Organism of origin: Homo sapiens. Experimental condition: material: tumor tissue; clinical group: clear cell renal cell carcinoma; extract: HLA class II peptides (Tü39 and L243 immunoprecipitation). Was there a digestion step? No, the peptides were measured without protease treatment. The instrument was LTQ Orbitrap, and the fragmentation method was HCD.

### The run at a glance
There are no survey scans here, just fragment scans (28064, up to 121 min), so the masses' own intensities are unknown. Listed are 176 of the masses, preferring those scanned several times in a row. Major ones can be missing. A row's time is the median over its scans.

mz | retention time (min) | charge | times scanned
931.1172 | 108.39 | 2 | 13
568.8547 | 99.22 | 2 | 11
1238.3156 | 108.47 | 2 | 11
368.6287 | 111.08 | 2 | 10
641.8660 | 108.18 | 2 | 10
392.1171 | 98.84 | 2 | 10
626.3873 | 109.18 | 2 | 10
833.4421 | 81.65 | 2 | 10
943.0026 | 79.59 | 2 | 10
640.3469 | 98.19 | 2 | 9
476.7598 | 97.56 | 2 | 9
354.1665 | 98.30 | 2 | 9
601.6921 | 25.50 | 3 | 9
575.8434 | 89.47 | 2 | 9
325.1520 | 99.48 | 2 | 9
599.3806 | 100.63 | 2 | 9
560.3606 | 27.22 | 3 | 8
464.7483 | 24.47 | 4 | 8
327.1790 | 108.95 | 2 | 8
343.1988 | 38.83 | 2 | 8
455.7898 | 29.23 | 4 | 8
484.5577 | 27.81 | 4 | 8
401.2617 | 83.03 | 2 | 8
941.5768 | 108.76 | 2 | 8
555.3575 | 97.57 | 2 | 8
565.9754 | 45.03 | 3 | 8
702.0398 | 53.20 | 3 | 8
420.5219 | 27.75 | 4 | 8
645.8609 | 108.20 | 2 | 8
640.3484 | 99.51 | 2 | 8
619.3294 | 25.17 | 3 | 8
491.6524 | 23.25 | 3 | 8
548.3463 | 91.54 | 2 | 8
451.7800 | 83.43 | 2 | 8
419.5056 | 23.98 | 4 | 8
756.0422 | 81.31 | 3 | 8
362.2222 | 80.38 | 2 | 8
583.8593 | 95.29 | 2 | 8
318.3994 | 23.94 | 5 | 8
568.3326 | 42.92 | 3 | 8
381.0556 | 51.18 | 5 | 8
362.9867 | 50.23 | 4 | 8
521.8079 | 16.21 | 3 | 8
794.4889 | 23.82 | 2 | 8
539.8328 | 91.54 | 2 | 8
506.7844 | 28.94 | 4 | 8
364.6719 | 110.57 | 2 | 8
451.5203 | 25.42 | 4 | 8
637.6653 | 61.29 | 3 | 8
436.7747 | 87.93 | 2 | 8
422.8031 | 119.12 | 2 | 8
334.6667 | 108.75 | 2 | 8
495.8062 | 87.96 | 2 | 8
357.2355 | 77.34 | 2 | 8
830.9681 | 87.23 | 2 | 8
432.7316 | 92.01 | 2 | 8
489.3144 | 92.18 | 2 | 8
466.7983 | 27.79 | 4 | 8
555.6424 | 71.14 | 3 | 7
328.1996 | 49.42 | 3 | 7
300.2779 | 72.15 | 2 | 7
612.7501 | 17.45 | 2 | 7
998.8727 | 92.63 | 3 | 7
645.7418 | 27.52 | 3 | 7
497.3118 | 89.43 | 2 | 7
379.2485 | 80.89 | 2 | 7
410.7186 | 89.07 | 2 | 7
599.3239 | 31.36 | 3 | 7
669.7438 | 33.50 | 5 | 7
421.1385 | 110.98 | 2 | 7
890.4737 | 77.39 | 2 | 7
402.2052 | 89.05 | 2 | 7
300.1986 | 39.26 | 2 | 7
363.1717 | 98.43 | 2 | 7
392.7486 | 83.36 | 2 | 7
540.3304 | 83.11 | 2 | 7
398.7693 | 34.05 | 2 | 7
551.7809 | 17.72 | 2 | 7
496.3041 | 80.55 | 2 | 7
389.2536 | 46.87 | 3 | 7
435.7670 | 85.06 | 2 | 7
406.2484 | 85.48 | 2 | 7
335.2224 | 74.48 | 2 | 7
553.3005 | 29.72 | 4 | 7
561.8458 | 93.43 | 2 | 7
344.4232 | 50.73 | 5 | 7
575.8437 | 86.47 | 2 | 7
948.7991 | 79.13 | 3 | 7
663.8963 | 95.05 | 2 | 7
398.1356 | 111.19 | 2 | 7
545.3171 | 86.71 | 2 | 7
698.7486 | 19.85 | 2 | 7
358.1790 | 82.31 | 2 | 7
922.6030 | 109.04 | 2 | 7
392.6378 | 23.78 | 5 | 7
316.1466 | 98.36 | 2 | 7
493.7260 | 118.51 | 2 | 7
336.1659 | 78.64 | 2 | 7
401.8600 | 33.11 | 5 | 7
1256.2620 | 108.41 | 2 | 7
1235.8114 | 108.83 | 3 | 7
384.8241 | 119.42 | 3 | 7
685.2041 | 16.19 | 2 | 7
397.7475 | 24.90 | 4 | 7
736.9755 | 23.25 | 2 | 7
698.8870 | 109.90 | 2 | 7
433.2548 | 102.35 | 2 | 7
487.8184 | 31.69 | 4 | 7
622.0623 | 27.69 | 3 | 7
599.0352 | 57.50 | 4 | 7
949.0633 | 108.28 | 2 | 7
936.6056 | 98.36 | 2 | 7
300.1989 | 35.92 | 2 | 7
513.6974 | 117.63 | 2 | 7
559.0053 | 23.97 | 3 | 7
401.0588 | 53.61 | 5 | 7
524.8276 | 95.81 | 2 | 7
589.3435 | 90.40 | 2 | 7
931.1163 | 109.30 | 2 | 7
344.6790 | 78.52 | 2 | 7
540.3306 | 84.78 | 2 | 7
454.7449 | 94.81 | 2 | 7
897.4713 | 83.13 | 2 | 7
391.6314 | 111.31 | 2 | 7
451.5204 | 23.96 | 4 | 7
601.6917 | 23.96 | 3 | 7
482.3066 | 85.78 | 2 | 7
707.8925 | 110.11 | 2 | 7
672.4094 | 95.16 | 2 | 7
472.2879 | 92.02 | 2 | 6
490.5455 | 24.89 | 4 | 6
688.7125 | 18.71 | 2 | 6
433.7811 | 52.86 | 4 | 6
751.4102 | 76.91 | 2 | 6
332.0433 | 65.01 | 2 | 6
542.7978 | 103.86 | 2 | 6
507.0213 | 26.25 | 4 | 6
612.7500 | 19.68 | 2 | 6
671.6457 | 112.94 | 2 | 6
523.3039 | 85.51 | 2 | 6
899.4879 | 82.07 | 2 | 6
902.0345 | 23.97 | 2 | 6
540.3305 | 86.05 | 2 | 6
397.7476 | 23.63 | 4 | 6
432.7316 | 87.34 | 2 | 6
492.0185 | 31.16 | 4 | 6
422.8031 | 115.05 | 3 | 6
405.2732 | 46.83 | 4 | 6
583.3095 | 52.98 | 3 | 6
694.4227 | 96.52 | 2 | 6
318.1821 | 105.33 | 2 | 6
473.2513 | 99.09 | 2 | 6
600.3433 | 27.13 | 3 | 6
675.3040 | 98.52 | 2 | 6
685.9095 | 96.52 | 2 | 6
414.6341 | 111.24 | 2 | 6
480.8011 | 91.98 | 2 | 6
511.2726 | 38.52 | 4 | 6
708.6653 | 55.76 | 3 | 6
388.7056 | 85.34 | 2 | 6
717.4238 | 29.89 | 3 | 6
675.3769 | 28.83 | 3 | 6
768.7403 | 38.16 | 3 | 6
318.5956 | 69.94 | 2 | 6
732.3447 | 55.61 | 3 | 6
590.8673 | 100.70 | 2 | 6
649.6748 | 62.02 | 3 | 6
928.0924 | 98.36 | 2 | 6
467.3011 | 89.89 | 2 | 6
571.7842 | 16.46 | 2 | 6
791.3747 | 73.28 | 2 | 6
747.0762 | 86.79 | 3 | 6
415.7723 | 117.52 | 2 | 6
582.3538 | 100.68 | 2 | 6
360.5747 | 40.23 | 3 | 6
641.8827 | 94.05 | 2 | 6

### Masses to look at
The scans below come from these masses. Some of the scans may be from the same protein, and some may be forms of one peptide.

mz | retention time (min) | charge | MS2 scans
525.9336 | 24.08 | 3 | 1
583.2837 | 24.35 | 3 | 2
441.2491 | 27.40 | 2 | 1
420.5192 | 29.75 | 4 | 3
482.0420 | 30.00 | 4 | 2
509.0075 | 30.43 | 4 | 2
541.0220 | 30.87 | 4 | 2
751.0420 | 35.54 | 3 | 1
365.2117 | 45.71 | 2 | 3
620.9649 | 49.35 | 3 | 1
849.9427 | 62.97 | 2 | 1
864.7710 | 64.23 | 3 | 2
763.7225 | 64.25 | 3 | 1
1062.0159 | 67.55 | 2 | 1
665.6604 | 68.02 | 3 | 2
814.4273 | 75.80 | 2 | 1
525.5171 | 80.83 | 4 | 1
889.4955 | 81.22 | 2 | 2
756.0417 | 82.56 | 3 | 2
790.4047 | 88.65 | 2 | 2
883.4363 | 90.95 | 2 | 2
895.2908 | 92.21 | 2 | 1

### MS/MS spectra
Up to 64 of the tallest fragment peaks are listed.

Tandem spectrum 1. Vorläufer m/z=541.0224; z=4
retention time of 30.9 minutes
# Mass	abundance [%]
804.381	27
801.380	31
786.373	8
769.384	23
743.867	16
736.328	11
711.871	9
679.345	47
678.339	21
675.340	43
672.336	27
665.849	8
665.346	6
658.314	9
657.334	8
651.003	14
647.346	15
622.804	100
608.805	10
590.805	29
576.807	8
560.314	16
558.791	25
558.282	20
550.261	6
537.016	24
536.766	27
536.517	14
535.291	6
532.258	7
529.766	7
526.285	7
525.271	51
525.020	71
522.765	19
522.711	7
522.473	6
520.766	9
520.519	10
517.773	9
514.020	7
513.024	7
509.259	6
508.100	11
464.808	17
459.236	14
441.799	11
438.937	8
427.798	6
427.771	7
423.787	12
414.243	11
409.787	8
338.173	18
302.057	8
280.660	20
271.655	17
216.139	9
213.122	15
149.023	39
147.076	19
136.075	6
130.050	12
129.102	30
Suggested sequence: VRQVREM(ox)EAELEDERKQ - 99%
Protein: Myosin-9 (MYH9, P35579)
Matched peaks: 147.076 -> y1 +Q, 216.139 -> y3 2+ +RK, 560.314 -> y4 +E, 280.660 -> y4 2+, 675.340 -> y5 +D, 338.173 -> y5 2+, 804.381 -> y6 +E, 459.236 -> y7 2+ +L, 522.765 -> b8 2+, 558.282 -> b9 2+ +A, 622.804 -> b10 2+ +E, 679.345 -> b11 2+ +L, 743.867 -> b12 2+ +E, 801.380 -> b13 2+ +D, 672.336 -> b16 3+ +ERK, 130.050 -> y1-NH3, 414.243 -> y3-NH3, 271.655 -> y4-H2O 2+, 657.334 -> y5-H2O, 658.314 -> y5-NH3, 786.373 -> y6-H2O, 525.020 -> p-CH4SO 4+, 536.517 -> p-H2O 4+, 536.766 -> p-NH3 4+, 525.271 -> p-CH4SO 4+ isotope, 537.016 -> p-NH3 4+ isotope

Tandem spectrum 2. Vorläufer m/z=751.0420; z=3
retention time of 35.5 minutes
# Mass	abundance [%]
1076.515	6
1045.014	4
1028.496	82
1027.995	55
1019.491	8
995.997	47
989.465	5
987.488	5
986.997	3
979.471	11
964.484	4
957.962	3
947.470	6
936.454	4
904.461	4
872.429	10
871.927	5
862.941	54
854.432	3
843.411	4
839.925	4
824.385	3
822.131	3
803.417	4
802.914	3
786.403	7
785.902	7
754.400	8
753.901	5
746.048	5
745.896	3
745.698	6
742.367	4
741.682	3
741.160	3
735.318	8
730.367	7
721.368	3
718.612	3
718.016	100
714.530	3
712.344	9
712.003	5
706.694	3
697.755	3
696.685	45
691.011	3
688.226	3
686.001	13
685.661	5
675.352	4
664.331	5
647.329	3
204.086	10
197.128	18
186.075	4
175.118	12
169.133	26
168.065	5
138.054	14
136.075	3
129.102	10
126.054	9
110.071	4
Suggested sequence: VPPSQGDLEYQM(ox)STTARAKR - 90%
Protein: Junction plakoglobin (JUP, P14923)
Matched peaks: 175.118 -> y1 +R, 785.902 -> y13 2+, 843.411 -> y14 2+ +D, 871.927 -> y15 2+ +G, 979.471 -> y17 2+ +SQ, 1027.995 -> y18 2+ +P, 685.661 -> y18 3+, 1076.515 -> y19 2+ +P, 718.016 -> y19 3+, 197.128 -> b2 +VP, 753.901 -> y13-CH4SO 2+, 839.925 -> y15-CH4SO 2+, 947.470 -> y17-CH4SO 2+, 995.997 -> y18-CH4SO 2+, 1019.491 -> y18-NH3 2+, 169.133 -> a2, 136.075 -> immonium Y, 754.400 -> y13-CH4SO 2+ isotope, 786.403 -> y13 2+ isotope, 872.429 -> y15 2+ isotope, 1028.496 -> y18 2+ isotope

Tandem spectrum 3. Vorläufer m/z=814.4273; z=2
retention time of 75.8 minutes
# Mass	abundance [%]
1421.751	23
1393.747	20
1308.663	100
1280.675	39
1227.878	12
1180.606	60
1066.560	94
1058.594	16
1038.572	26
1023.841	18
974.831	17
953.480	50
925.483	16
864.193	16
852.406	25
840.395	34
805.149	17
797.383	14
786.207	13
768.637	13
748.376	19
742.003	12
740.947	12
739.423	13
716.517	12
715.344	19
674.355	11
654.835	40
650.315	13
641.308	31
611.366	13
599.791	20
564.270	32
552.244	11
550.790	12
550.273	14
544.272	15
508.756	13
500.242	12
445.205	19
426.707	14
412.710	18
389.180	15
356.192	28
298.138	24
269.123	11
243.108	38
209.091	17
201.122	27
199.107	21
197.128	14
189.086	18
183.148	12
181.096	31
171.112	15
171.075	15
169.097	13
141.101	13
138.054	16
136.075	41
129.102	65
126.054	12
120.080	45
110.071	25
Suggested sequence: (pyro)-QPPTYNRIINQIST - 99%
Protein: Angiopoietin-related protein 2 (ANGPTL2, Q9UKU9)
Matched peaks: 1058.594 -> y9, 209.091 -> b2 +(pyro)-QP, 840.395 -> b7, 953.480 -> b8 +I, 1066.560 -> b9 +I, 1180.606 -> b10 +N, 1308.663 -> b11 +Q, 654.835 -> b11 2+, 1421.751 -> b12 +I, 189.086 -> y2-H2O, 544.272 -> y5-H2O, 389.180 -> b4-H2O, 552.244 -> b5-H2O, 181.096 -> a2, 925.483 -> a8, 1038.572 -> a9, 1280.675 -> a11, 1393.747 -> a12, 356.192 -> INQ internal, 136.075 -> immonium Y

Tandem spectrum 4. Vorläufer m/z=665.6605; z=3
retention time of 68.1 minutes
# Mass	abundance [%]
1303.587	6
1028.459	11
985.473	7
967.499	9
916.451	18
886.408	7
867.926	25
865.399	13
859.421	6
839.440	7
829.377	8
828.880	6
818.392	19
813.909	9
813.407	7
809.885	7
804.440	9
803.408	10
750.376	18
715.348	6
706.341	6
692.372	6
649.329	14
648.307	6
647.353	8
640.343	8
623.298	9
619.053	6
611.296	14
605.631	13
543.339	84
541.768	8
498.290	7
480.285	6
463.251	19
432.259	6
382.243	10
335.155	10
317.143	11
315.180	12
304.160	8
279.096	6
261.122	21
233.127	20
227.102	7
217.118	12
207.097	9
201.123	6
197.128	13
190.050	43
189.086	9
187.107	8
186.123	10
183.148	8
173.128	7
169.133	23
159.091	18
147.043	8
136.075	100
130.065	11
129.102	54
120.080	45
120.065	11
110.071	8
Suggested sequence: YPVGKFFQYDTWKQST - 99%
Protein: Insulin-like growth factor 2 (IGF2, P01344)
Matched peaks: 120.065 -> y1 +T, 207.097 -> y2 +S, 335.155 -> y3 +Q, 463.251 -> y4 +K, 649.329 -> y5 +W, 750.376 -> y6 +T, 865.399 -> y7 +D, 1028.459 -> y8 +Y, 1303.587 -> y10 +FQ, 818.392 -> y13 2+ +GKF, 867.926 -> y14 2+ +V, 916.451 -> y15 2+ +P, 261.122 -> b2 +YP, 692.372 -> b6, 839.440 -> b7 +F, 967.499 -> b8 +Q, 623.298 -> b10 2+ +YD, 189.086 -> y2-H2O, 317.143 -> y3-H2O, 809.885 -> y13-NH3 2+, 233.127 -> a2, 169.133 -> PV-CO internal, 186.123 -> GK internal, 197.128 -> PV internal, 279.096 -> YD internal, 315.180 -> WK internal, 382.243 -> PVGK internal, 432.259 -> VGKF internal, 120.080 -> immonium F, 136.075 -> immonium Y, 159.091 -> immonium W

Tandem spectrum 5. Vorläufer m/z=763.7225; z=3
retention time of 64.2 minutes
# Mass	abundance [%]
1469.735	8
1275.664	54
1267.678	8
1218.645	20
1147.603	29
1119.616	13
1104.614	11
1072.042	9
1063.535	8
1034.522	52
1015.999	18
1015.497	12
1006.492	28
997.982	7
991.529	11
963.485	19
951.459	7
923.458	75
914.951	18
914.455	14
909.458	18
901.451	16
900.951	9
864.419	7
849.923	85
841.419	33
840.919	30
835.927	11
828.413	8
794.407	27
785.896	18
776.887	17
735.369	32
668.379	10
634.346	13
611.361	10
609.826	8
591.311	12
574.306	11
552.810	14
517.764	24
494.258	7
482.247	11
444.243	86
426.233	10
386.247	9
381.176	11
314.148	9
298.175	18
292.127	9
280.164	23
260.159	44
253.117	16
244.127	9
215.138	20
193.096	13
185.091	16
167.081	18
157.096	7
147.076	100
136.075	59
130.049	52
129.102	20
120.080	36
Suggested sequence: RKTPQGPPEIYSDTQFPSLQ - 99%
Protein: Protein CDV3 homolog (CDV3, Q9UKY7)
Matched peaks: 147.076 -> y1 +Q, 260.159 -> y2 +L, 444.243 -> y4 +PS, 591.311 -> y5 +F, 386.247 -> b3 +RKT, 611.361 -> b5 +PQ, 668.379 -> b6 +G, 991.529 -> b9 +PPE, 1104.614 -> b10 +I, 552.810 -> b10 2+, 1267.678 -> b11 +Y, 634.346 -> b11 2+, 1469.735 -> b13 +SD, 735.369 -> b13 2+, 785.896 -> b14 2+ +T, 849.923 -> b15 2+ +Q, 923.458 -> b16 2+ +F, 1015.497 -> b18 2+ +PS, 1072.042 -> b19 2+ +L, 130.049 -> y1-NH3, 426.233 -> y4-H2O, 776.887 -> b14-H2O 2+, 840.919 -> b15-H2O 2+, 841.419 -> b15-NH3 2+, 914.455 -> b16-H2O 2+, 914.951 -> b16-NH3 2+, 1006.492 -> b18-H2O 2+, 1063.535 -> b19-NH3 2+, 157.096 -> PS-CO internal, 167.081 -> PS-H2O internal, 185.091 -> PS internal, 280.164 -> PSL-H2O internal, 298.175 -> PSL internal, 381.176 -> GPPE internal, 120.080 -> immonium F, 136.075 -> immonium Y, 1015.999 -> b18 2+ isotope

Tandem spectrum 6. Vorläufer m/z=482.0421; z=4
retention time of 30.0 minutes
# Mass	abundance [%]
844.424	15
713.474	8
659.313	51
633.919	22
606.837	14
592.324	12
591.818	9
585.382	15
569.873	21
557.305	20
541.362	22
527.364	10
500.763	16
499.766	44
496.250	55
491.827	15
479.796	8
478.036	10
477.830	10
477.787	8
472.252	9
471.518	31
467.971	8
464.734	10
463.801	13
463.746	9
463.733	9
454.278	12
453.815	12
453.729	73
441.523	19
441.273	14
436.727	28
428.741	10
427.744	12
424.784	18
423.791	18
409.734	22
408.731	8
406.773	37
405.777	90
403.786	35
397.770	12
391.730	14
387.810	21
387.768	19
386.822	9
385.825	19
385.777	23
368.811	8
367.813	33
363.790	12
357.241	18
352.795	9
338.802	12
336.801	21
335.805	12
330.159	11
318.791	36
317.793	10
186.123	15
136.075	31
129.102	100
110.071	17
Suggested sequence: AKRTKKVGIVGKYGTRY - 98%
Protein: Large ribosomal subunit protein eL43 (RPL37A, P61513)
Matched peaks: 496.250 -> y4, 659.313 -> y5 +Y, 330.159 -> y5 2+, 844.424 -> y7 +GK, 472.252 -> y8 2+ +V, 557.305 -> y10 2+ +GI, 606.837 -> y11 2+ +V, 585.382 -> b5, 713.474 -> b6 +K, 357.241 -> b6 2+, 406.773 -> b7 2+ +V, 491.827 -> b9 2+ +GI, 541.362 -> b10 2+ +V, 569.873 -> b11 2+ +G, 633.919 -> b12 2+ +K, 397.770 -> b7-H2O 2+, 477.787 -> p-NH3 4+, 136.075 -> immonium Y, 478.036 -> p-NH3 4+ isotope

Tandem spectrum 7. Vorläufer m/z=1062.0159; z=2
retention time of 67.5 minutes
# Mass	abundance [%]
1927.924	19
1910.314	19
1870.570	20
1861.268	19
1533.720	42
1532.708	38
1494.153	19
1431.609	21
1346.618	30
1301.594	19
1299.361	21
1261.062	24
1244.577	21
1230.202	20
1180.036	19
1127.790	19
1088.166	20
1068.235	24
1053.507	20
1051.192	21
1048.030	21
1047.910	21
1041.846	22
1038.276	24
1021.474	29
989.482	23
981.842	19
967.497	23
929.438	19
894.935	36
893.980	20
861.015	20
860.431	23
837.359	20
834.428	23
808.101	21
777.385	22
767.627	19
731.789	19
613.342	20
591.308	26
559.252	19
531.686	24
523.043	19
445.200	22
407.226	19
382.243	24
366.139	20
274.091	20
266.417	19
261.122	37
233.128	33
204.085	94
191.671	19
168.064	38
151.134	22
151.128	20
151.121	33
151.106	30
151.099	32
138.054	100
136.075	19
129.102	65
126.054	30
Relative to scan 4, this peptide measures about 128.06 Da heavier. The peaks in common include scan 4's b2 and b8. Shifted by that mass: scan 4's y4 to 591.308 (y5 here), y5 to 777.385 (y6 here).
Suggested sequence: YPVGKFFQYDTWKQSTQ - 90%
Protein: Insulin-like growth factor 2 (IGF2, P01344)
Matched peaks: 591.308 -> y5, 777.385 -> y6 +W, 261.122 -> b2 +YP, 967.497 -> b8, 1532.708 -> b12, 894.935 -> b14 2+ +KQ, 445.200 -> y4-H2O, 929.438 -> b15-H2O 2+, 233.128 -> a2, 382.243 -> PVGK internal, 136.075 -> immonium Y, 1533.720 -> b12 isotope

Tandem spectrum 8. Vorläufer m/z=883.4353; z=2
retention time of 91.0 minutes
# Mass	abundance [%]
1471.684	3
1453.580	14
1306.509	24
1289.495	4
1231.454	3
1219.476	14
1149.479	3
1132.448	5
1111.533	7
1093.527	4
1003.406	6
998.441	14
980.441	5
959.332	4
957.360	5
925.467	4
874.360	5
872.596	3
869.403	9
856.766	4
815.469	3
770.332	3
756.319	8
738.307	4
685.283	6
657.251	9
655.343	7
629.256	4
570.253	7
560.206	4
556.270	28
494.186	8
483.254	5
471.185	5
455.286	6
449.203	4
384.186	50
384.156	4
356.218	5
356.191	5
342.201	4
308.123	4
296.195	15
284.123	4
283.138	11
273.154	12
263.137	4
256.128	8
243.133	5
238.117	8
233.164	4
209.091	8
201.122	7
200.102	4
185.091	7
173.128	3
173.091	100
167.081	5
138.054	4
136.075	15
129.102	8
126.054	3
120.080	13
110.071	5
Suggested sequence: ADSGYYVLELVPSAQPG - 99%
Protein: von Willebrand factor A domain-containing protein 1 (VWA1, Q6PCB0)
Matched peaks: 173.091 -> y2 +PG, 556.270 -> y6, 655.343 -> y7 +V, 494.186 -> b5, 657.251 -> b6 +Y, 756.319 -> b7 +V, 869.403 -> b8 +L, 998.441 -> b9 +E, 1111.533 -> b10 +L, 283.138 -> y3-H2O, 284.123 -> y3-NH3, 738.307 -> b7-H2O, 980.441 -> b9-H2O, 1093.527 -> b10-H2O, 629.256 -> a6, 238.117 -> PSA-H2O internal, 256.128 -> PSA internal, 308.123 -> SGY internal, 342.201 -> VLE internal, 356.218 -> LEL internal, 384.156 -> GYY internal, 384.186 -> PSAQ internal, 455.286 -> VLEL internal, 471.185 -> SGYY internal, 136.075 -> immonium Y

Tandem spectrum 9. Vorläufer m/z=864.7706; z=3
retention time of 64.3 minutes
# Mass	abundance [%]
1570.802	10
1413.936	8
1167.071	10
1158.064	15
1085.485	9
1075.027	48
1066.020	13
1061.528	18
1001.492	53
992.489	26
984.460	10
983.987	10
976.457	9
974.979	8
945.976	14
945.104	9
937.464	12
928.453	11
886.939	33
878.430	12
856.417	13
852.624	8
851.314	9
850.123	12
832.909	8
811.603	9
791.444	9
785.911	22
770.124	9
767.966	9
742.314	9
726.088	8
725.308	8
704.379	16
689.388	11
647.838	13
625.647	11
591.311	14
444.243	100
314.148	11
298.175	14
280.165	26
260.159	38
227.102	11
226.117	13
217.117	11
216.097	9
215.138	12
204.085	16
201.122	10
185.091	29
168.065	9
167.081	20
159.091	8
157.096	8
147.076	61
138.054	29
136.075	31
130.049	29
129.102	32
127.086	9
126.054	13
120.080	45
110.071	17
Against scan 5, this peptide measures about 303.14 Da heavier. Recurring here: that scan's y1, y2, y4 and y5. Shifted by that mass, divided by the ion's charge: that scan's b3 to 689.388 (b6 here), b10 2+ to 704.379 (b13 2+ here), b11 to 1570.802 (b14 here), b11 2+ to 785.911 (b14 2+ here), b13 2+ to 886.939 (b16 2+ here).
Suggested sequence: TTTRKTPQGPPEIYSDTQFPSLQ - 90%
Protein: Protein CDV3 homolog (CDV3, Q9UKY7)
Matched peaks: 147.076 -> y1 +Q, 260.159 -> y2 +L, 444.243 -> y4 +PS, 591.311 -> y5 +F, 689.388 -> b6, 647.838 -> b12 2+, 704.379 -> b13 2+ +I, 1570.802 -> b14 +Y, 785.911 -> b14 2+, 886.939 -> b16 2+ +SD, 937.464 -> b17 2+ +T, 1001.492 -> b18 2+ +Q, 1075.027 -> b19 2+ +F, 1167.071 -> b21 2+ +PS, 130.049 -> y1-NH3, 185.091 -> b2-H2O, 878.430 -> b16-NH3 2+, 928.453 -> b17-H2O 2+, 992.489 -> b18-H2O 2+, 1066.020 -> b19-H2O 2+, 1158.064 -> b21-H2O 2+, 201.122 -> SL internal, 226.117 -> PQ internal, 227.102 -> PE internal, 280.165 -> PSL-H2O internal, 298.175 -> PSL internal, 120.080 -> immonium F, 136.075 -> immonium Y

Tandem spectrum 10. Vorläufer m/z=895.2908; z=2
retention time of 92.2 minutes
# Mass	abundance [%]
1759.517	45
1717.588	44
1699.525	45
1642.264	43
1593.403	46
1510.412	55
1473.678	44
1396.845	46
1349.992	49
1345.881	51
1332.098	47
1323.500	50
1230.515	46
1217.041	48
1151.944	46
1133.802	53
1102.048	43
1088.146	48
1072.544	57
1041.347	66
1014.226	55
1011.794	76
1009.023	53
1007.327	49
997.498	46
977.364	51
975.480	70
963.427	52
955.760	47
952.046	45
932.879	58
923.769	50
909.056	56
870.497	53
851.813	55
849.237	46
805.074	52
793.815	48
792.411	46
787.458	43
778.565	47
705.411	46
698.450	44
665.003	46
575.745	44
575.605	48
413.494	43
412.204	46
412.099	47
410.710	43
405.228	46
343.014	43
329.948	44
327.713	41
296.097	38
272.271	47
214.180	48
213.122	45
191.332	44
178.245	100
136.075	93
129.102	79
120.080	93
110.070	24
Suggested sequence: no reliable match

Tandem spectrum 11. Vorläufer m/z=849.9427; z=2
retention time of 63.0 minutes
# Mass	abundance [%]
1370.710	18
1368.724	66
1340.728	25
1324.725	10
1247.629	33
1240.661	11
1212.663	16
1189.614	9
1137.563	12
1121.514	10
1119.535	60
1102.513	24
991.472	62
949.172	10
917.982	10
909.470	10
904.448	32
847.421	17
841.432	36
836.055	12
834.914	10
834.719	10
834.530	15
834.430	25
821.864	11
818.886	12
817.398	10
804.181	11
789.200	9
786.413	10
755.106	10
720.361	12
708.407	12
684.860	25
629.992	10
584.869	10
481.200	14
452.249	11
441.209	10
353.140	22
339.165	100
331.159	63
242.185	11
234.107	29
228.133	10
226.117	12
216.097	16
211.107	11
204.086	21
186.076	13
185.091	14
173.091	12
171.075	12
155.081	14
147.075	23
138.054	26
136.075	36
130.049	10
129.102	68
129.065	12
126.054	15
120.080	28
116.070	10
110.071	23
Suggested sequence: no peptide assigned

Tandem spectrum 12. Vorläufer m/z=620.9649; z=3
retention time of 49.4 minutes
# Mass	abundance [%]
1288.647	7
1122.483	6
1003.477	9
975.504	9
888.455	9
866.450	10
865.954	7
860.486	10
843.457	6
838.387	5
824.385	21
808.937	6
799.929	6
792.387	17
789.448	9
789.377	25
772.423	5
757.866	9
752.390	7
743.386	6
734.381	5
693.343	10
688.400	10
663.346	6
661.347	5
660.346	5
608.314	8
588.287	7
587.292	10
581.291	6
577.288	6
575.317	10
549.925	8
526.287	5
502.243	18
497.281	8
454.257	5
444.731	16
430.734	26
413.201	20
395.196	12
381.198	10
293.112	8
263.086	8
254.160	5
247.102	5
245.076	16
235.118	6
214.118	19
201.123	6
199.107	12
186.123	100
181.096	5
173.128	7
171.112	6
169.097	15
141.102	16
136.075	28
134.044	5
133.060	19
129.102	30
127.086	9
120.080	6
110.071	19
Suggested sequence: NVPTVDIHM(ox)KQVGYED - 90%
Protein: Multifunctional procollagen lysine hydroxylase and glycosyltransferase LH3 (PLOD3, O60568)
Matched peaks: 134.044 -> y1 +D, 263.086 -> y2 +E, 838.387 -> y7, 1122.483 -> y9 +HM(ox), 824.385 -> y14 2+, 549.925 -> y14 3+, 214.118 -> b2 +NV, 245.076 -> y2-H2O, 792.387 -> y14-CH4SO 2+, 186.123 -> a2, 413.201 -> PTVD internal, 526.287 -> PTVDI internal, 663.346 -> PTVDIH internal, 110.071 -> immonium H, 136.075 -> immonium Y
Likely interfering peptide: RPKDYEVDATLKSLNN (3+, m/z 621.66): 133.060 -> y1, 247.102 -> y2, 254.160 -> b2, 497.281 -> b4, 660.346 -> b5, 688.400 -> y6, 789.448 -> y7, 860.486 -> y8, 888.455 -> b7, 975.504 -> y9, 1003.477 -> b8, 1288.647 -> b11

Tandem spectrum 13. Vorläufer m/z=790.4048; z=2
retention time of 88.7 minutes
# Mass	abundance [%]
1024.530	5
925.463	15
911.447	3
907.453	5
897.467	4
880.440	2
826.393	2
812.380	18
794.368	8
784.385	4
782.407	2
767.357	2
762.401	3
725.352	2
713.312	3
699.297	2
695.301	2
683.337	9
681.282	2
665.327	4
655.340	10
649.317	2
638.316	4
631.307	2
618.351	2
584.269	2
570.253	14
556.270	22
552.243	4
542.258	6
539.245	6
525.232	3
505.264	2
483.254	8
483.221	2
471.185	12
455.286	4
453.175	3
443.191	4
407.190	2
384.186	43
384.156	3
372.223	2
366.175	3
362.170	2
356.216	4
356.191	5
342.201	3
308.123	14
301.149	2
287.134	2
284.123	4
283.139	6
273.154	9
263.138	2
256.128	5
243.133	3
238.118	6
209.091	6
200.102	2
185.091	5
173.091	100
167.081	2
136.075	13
Compared with scan 8, this peptide measures about 186.06 Da lighter. The peaks in common include that scan's y2, y6 and y7. Shifted by that mass: scan 8's b5 to 308.123 (b3 here), b6 to 471.185 (b4 here), b7 to 570.253 (b5 here), b8 to 683.337 (b6 here), b9 to 812.380 (b7 here).
Suggested sequence: SGYYVLELVPSAQPG - 99%
Protein: von Willebrand factor A domain-containing protein 1 (VWA1, Q6PCB0)
Matched peaks: 173.091 -> y2 +PG, 301.149 -> y3 +Q, 556.270 -> y6 +PSA, 655.340 -> y7 +V, 897.467 -> y9 +EL, 308.123 -> b3 +SGY, 471.185 -> b4 +Y, 570.253 -> b5 +V, 683.337 -> b6 +L, 812.380 -> b7 +E, 925.463 -> b8 +L, 1024.530 -> b9 +V, 283.139 -> y3-H2O, 284.123 -> y3-NH3, 539.245 -> y6-NH3, 638.316 -> y7-NH3, 880.440 -> y9-NH3, 453.175 -> b4-H2O, 552.243 -> b5-H2O, 665.327 -> b6-H2O, 794.368 -> b7-H2O, 907.453 -> b8-H2O, 443.191 -> a4, 542.258 -> a5, 784.385 -> a7, 167.081 -> PS-H2O internal, 185.091 -> PS internal, 200.102 -> AQ internal, 238.118 -> PSA-H2O internal, 243.133 -> LE internal, 256.128 -> PSA internal, 263.138 -> YV internal, 287.134 -> SAQ internal, 342.201 -> VLE internal, 356.216 -> LEL internal, 384.156 -> GYY internal, 384.186 -> PSAQ internal, 455.286 -> VLEL internal, 483.221 -> GYYV internal, 505.264 -> YVLE internal, 136.075 -> immonium Y

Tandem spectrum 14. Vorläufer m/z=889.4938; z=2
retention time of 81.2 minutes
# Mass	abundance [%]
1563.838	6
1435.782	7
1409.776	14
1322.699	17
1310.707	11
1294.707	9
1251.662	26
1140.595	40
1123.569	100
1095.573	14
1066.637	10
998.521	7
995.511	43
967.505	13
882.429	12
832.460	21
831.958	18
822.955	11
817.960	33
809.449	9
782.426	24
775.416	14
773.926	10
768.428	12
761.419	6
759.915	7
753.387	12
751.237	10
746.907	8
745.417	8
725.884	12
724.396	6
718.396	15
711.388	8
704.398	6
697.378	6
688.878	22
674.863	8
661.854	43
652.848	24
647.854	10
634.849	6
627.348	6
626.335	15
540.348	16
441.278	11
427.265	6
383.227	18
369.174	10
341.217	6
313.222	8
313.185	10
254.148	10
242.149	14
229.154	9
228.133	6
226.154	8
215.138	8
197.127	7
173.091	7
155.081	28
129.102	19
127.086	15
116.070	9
Suggested sequence: GPVDEVRELQKAIGAVP - 99%
Protein: Cathepsin D (CTSD, P07339)
Matched peaks: 116.070 -> y1 +P, 215.138 -> y2 +V, 155.081 -> b2 +GP, 254.148 -> b3 +V, 369.174 -> b4 +D, 753.387 -> b7 +EVR, 882.429 -> b8 +E, 995.511 -> b9 +L, 1123.569 -> b10 +Q, 1251.662 -> b11 +K, 626.335 -> b11 2+, 1322.699 -> b12 +A, 661.854 -> b12 2+, 1435.782 -> b13 +I, 718.396 -> b13 2+, 746.907 -> b14 2+ +G, 1563.838 -> b15 +A, 782.426 -> b15 2+, 831.958 -> b16 2+ +V, 197.127 -> y2-H2O, 652.848 -> b12-H2O 2+, 822.955 -> b16-H2O 2+, 127.086 -> a2, 226.154 -> a3, 1095.573 -> a10, 1294.707 -> a12, 228.133 -> GAV internal, 242.149 -> LQ internal, 313.185 -> AIGA internal, 313.222 -> KAI internal, 341.217 -> IGAV internal, 441.278 -> LQKA internal, 832.460 -> b16 2+ isotope

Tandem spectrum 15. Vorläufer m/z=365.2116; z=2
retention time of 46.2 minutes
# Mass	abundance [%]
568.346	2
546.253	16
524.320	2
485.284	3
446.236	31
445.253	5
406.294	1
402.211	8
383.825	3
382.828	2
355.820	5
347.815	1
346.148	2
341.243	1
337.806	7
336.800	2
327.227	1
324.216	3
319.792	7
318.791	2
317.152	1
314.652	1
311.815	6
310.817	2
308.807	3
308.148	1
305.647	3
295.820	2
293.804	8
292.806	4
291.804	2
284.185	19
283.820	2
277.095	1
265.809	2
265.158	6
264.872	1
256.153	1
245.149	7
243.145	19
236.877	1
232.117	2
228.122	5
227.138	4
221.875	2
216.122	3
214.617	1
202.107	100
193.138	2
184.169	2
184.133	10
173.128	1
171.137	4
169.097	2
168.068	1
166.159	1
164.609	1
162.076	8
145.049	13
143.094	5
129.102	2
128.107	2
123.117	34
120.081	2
Suggested sequence: unassigned

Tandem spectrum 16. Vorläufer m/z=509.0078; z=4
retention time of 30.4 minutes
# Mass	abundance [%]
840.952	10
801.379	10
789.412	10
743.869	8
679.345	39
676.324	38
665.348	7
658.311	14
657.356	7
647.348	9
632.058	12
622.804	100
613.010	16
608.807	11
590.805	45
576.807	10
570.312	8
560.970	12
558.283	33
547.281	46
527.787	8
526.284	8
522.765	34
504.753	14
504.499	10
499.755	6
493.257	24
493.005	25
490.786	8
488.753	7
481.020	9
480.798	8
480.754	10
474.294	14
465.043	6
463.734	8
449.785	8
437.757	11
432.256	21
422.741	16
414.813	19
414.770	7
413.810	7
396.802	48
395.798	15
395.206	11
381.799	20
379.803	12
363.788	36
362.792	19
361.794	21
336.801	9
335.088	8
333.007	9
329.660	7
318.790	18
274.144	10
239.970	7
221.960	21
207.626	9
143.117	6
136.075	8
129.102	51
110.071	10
Relative to scan 1, this peptide measures about 128.06 Da lighter. Recurring here: that scan's b8 2+, b9 2+, b10 2+, b11 2+, b12 2+ and b13 2+. Shifted by that mass, divided by the ion's charge: scan 1's y4 to 432.256 (y3 here), y5 to 547.281 (y4 here), y5 2+ to 274.144 (y4 2+ here), y6 to 676.324 (y5 here), y7 2+ to 395.206 (y6 2+ here).
Suggested sequence: VRQVREM(ox)EAELEDERK - 90%
Protein: Myosin-9 (MYH9, P35579)
Matched peaks: 432.256 -> y3 +ERK, 547.281 -> y4 +D, 274.144 -> y4 2+, 676.324 -> y5 +E, 789.412 -> y6 +L, 395.206 -> y6 2+, 522.765 -> b8 2+, 558.283 -> b9 2+ +A, 622.804 -> b10 2+ +E, 679.345 -> b11 2+ +L, 743.869 -> b12 2+ +E, 801.379 -> b13 2+ +D, 129.102 -> y1-H2O, 207.626 -> y3-H2O 2+, 658.311 -> y5-H2O, 329.660 -> y5-H2O 2+, 493.005 -> p-CH4SO 4+, 504.499 -> p-H2O 4+, 504.753 -> p-NH3 4+, 493.257 -> p-CH4SO 4+ isotope

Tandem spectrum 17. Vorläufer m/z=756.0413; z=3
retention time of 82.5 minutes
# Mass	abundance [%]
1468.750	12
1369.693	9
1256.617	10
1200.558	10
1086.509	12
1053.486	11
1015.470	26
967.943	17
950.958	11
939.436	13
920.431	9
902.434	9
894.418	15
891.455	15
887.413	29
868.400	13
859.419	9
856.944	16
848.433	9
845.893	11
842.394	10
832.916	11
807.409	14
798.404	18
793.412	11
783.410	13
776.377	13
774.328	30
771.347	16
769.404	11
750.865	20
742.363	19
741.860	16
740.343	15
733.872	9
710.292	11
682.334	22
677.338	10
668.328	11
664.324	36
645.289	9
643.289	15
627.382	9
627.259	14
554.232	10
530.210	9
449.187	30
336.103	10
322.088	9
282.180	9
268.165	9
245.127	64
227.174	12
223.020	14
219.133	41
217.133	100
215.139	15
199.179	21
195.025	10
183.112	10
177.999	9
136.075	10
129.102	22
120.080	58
Suggested sequence: none found

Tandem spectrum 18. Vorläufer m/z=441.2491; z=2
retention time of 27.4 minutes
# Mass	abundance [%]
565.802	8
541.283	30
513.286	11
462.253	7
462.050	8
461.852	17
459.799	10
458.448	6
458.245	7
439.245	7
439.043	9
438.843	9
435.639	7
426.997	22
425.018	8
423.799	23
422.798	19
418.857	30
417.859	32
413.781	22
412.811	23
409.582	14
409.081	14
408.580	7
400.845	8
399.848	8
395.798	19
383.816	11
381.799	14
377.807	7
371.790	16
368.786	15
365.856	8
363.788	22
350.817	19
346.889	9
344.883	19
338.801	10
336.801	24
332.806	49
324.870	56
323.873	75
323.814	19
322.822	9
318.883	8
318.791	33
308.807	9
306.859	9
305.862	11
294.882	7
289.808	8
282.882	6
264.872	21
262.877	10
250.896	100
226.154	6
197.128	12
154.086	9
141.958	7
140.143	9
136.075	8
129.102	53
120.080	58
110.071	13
Suggested sequence: no peptide assigned

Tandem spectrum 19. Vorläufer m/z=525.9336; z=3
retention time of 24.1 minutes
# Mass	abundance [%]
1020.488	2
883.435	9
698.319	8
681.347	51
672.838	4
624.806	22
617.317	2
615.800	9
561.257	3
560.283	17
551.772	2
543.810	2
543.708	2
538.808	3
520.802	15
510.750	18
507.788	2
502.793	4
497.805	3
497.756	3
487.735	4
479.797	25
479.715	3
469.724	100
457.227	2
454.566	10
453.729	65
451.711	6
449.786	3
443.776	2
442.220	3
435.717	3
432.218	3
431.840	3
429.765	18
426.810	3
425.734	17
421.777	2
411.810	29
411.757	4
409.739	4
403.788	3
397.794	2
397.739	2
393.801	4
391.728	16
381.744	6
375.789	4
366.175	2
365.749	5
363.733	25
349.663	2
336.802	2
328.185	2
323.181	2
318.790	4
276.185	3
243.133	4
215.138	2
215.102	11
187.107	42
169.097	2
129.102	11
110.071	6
Suggested sequence: DVIEVHGKHEERQ - 99%
Protein: Alpha-crystallin B chain (CRYAB, P02511)
Matched peaks: 432.218 -> y3 +ERQ, 561.257 -> y4 +E, 698.319 -> y5 +H, 349.663 -> y5 2+, 883.435 -> y7 +GK, 442.220 -> y7 2+, 1020.488 -> y8 +H, 510.750 -> y8 2+, 560.283 -> y9 2+ +V, 624.806 -> y10 2+ +E, 681.347 -> y11 2+ +I, 454.566 -> y11 3+, 215.102 -> b2 +DV, 328.185 -> b3 +I, 457.227 -> b4 +E, 551.772 -> y9-NH3 2+, 615.800 -> y10-H2O 2+, 672.838 -> y11-NH3 2+, 187.107 -> a2, 323.181 -> HGK internal, 366.175 -> EVH internal, 110.071 -> immonium H

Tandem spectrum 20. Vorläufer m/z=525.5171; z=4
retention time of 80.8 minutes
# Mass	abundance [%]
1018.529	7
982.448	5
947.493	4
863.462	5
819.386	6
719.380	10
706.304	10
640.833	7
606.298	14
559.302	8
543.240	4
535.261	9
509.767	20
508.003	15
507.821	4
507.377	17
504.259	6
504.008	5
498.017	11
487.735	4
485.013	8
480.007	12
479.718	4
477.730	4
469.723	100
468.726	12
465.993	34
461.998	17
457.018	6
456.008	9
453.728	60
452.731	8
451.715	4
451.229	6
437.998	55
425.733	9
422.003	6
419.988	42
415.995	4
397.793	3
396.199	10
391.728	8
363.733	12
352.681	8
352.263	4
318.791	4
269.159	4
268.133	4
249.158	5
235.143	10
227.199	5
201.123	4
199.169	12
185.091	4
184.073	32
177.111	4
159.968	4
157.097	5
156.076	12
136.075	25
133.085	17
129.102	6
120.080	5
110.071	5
Suggested sequence: SPDDKYIYVADILAHEIH - 99%
Protein: Serum paraoxonase/arylesterase 2 (PON2, Q15165)
Matched peaks: 156.076 -> y1 +H, 269.159 -> y2 +I, 535.261 -> y4 +HE, 268.133 -> y4 2+, 606.298 -> y5 +A, 719.380 -> y6 +L, 947.493 -> y8 +DI, 1018.529 -> y9 +A, 509.767 -> y9 2+, 559.302 -> y10 2+ +V, 640.833 -> y11 2+ +Y, 185.091 -> b2 +SP, 543.240 -> b5 +DDK, 706.304 -> b6 +Y, 819.386 -> b7 +I, 982.448 -> b8 +Y, 157.097 -> a2, 451.229 -> LAHE internal, 110.071 -> immonium H, 136.075 -> immonium Y

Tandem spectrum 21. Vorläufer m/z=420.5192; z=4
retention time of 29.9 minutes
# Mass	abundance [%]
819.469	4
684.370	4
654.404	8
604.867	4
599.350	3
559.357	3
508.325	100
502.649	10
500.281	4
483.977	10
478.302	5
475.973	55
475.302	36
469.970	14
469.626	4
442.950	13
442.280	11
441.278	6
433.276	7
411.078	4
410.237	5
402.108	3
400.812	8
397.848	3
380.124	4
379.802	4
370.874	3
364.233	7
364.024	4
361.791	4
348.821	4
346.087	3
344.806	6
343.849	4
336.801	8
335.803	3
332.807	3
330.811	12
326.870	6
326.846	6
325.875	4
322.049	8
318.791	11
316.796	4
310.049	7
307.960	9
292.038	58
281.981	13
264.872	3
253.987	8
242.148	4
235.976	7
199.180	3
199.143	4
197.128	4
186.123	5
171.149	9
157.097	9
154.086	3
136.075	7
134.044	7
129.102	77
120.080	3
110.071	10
Suggested sequence: none found

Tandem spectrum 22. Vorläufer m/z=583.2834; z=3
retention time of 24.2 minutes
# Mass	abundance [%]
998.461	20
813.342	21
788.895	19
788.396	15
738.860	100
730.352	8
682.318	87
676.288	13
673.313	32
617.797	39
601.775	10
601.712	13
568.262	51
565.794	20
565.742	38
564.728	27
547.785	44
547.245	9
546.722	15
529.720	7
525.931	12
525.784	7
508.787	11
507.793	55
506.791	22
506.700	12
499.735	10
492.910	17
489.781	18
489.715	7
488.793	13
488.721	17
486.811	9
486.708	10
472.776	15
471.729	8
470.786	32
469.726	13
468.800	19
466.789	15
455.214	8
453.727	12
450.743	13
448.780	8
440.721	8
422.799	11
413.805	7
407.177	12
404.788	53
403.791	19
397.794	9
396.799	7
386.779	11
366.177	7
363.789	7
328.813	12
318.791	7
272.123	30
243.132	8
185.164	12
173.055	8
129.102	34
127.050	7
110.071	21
Suggested sequence: GDVIEVHGKHEERQD - 99%
Protein: Alpha-crystallin B chain (CRYAB, P02511)
Matched peaks: 547.245 -> y4, 676.288 -> y5 +E, 813.342 -> y6 +H, 407.177 -> y6 2+, 998.461 -> y8 +GK, 499.735 -> y8 2+, 568.262 -> y9 2+ +H, 617.797 -> y10 2+ +V, 682.318 -> y11 2+ +E, 738.860 -> y12 2+ +I, 492.910 -> y12 3+, 788.396 -> y13 2+ +V, 525.931 -> y13 3+, 173.055 -> b2 +GD, 272.123 -> b3 +V, 673.313 -> y11-H2O 2+, 730.352 -> y12-NH3 2+, 366.177 -> EVH internal, 110.071 -> immonium H, 788.895 -> y13 2+ isotope

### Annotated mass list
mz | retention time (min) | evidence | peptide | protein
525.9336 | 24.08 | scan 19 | DVIEVHGKHEERQ | CRYAB
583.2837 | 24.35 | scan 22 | GDVIEVHGKHEERQD | CRYAB
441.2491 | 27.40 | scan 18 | not assigned | -
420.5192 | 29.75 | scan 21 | not assigned | -
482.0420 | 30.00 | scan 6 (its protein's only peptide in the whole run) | AKRTKKVGIVGKYGTRY | RPL37A (rests on one peptide)
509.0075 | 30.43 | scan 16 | VRQVREM(ox)EAELEDERK | MYH9
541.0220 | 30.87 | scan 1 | VRQVREM(ox)EAELEDERKQ | MYH9
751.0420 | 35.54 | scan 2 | VPPSQGDLEYQM(ox)STTARAKR | JUP
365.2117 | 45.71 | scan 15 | not assigned | -
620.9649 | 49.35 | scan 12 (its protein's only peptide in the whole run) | NVPTVDIHM(ox)KQVGYED | PLOD3 (rests on one peptide)
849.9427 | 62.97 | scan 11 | not assigned | -
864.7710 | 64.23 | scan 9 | TTTRKTPQGPPEIYSDTQFPSLQ | CDV3
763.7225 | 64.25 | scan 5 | RKTPQGPPEIYSDTQFPSLQ | CDV3
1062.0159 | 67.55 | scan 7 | YPVGKFFQYDTWKQSTQ | IGF2
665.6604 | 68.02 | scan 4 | YPVGKFFQYDTWKQST | IGF2
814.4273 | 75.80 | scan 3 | (pyro)-QPPTYNRIINQIST | ANGPTL2
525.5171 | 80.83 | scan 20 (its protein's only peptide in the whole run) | SPDDKYIYVADILAHEIH | PON2 (rests on one peptide)
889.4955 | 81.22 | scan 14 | GPVDEVRELQKAIGAVP | CTSD
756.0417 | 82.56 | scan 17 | not assigned | -
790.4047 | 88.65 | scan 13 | SGYYVLELVPSAQPG | VWA1
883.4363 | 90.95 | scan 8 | ADSGYYVLELVPSAQPG | VWA1
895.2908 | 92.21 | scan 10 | not assigned | -

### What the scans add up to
- Scans 1 and 16: 2 peptides of Myosin-9 (MYH9, P35579). These scans cover residues 1588-1604 of its 1960 residues.
- Scans 4 and 7: 2 peptides of Insulin-like growth factor 2 (IGF2, P01344). These scans cover residues 108-124 of its 180 residues.
- Scans 5 and 9: 2 peptides of Protein CDV3 homolog (CDV3, Q9UKY7). These scans cover residues 177-199 of its 258 residues.
- Scans 8 and 13: 2 peptides of von Willebrand factor A domain-containing protein 1 (VWA1, Q6PCB0). These scans cover residues 238-254 of its 445 residues.
- Scans 19 and 22: 2 peptides of Alpha-crystallin B chain (CRYAB, P02511). These scans cover residues 95-109 of its 175 residues.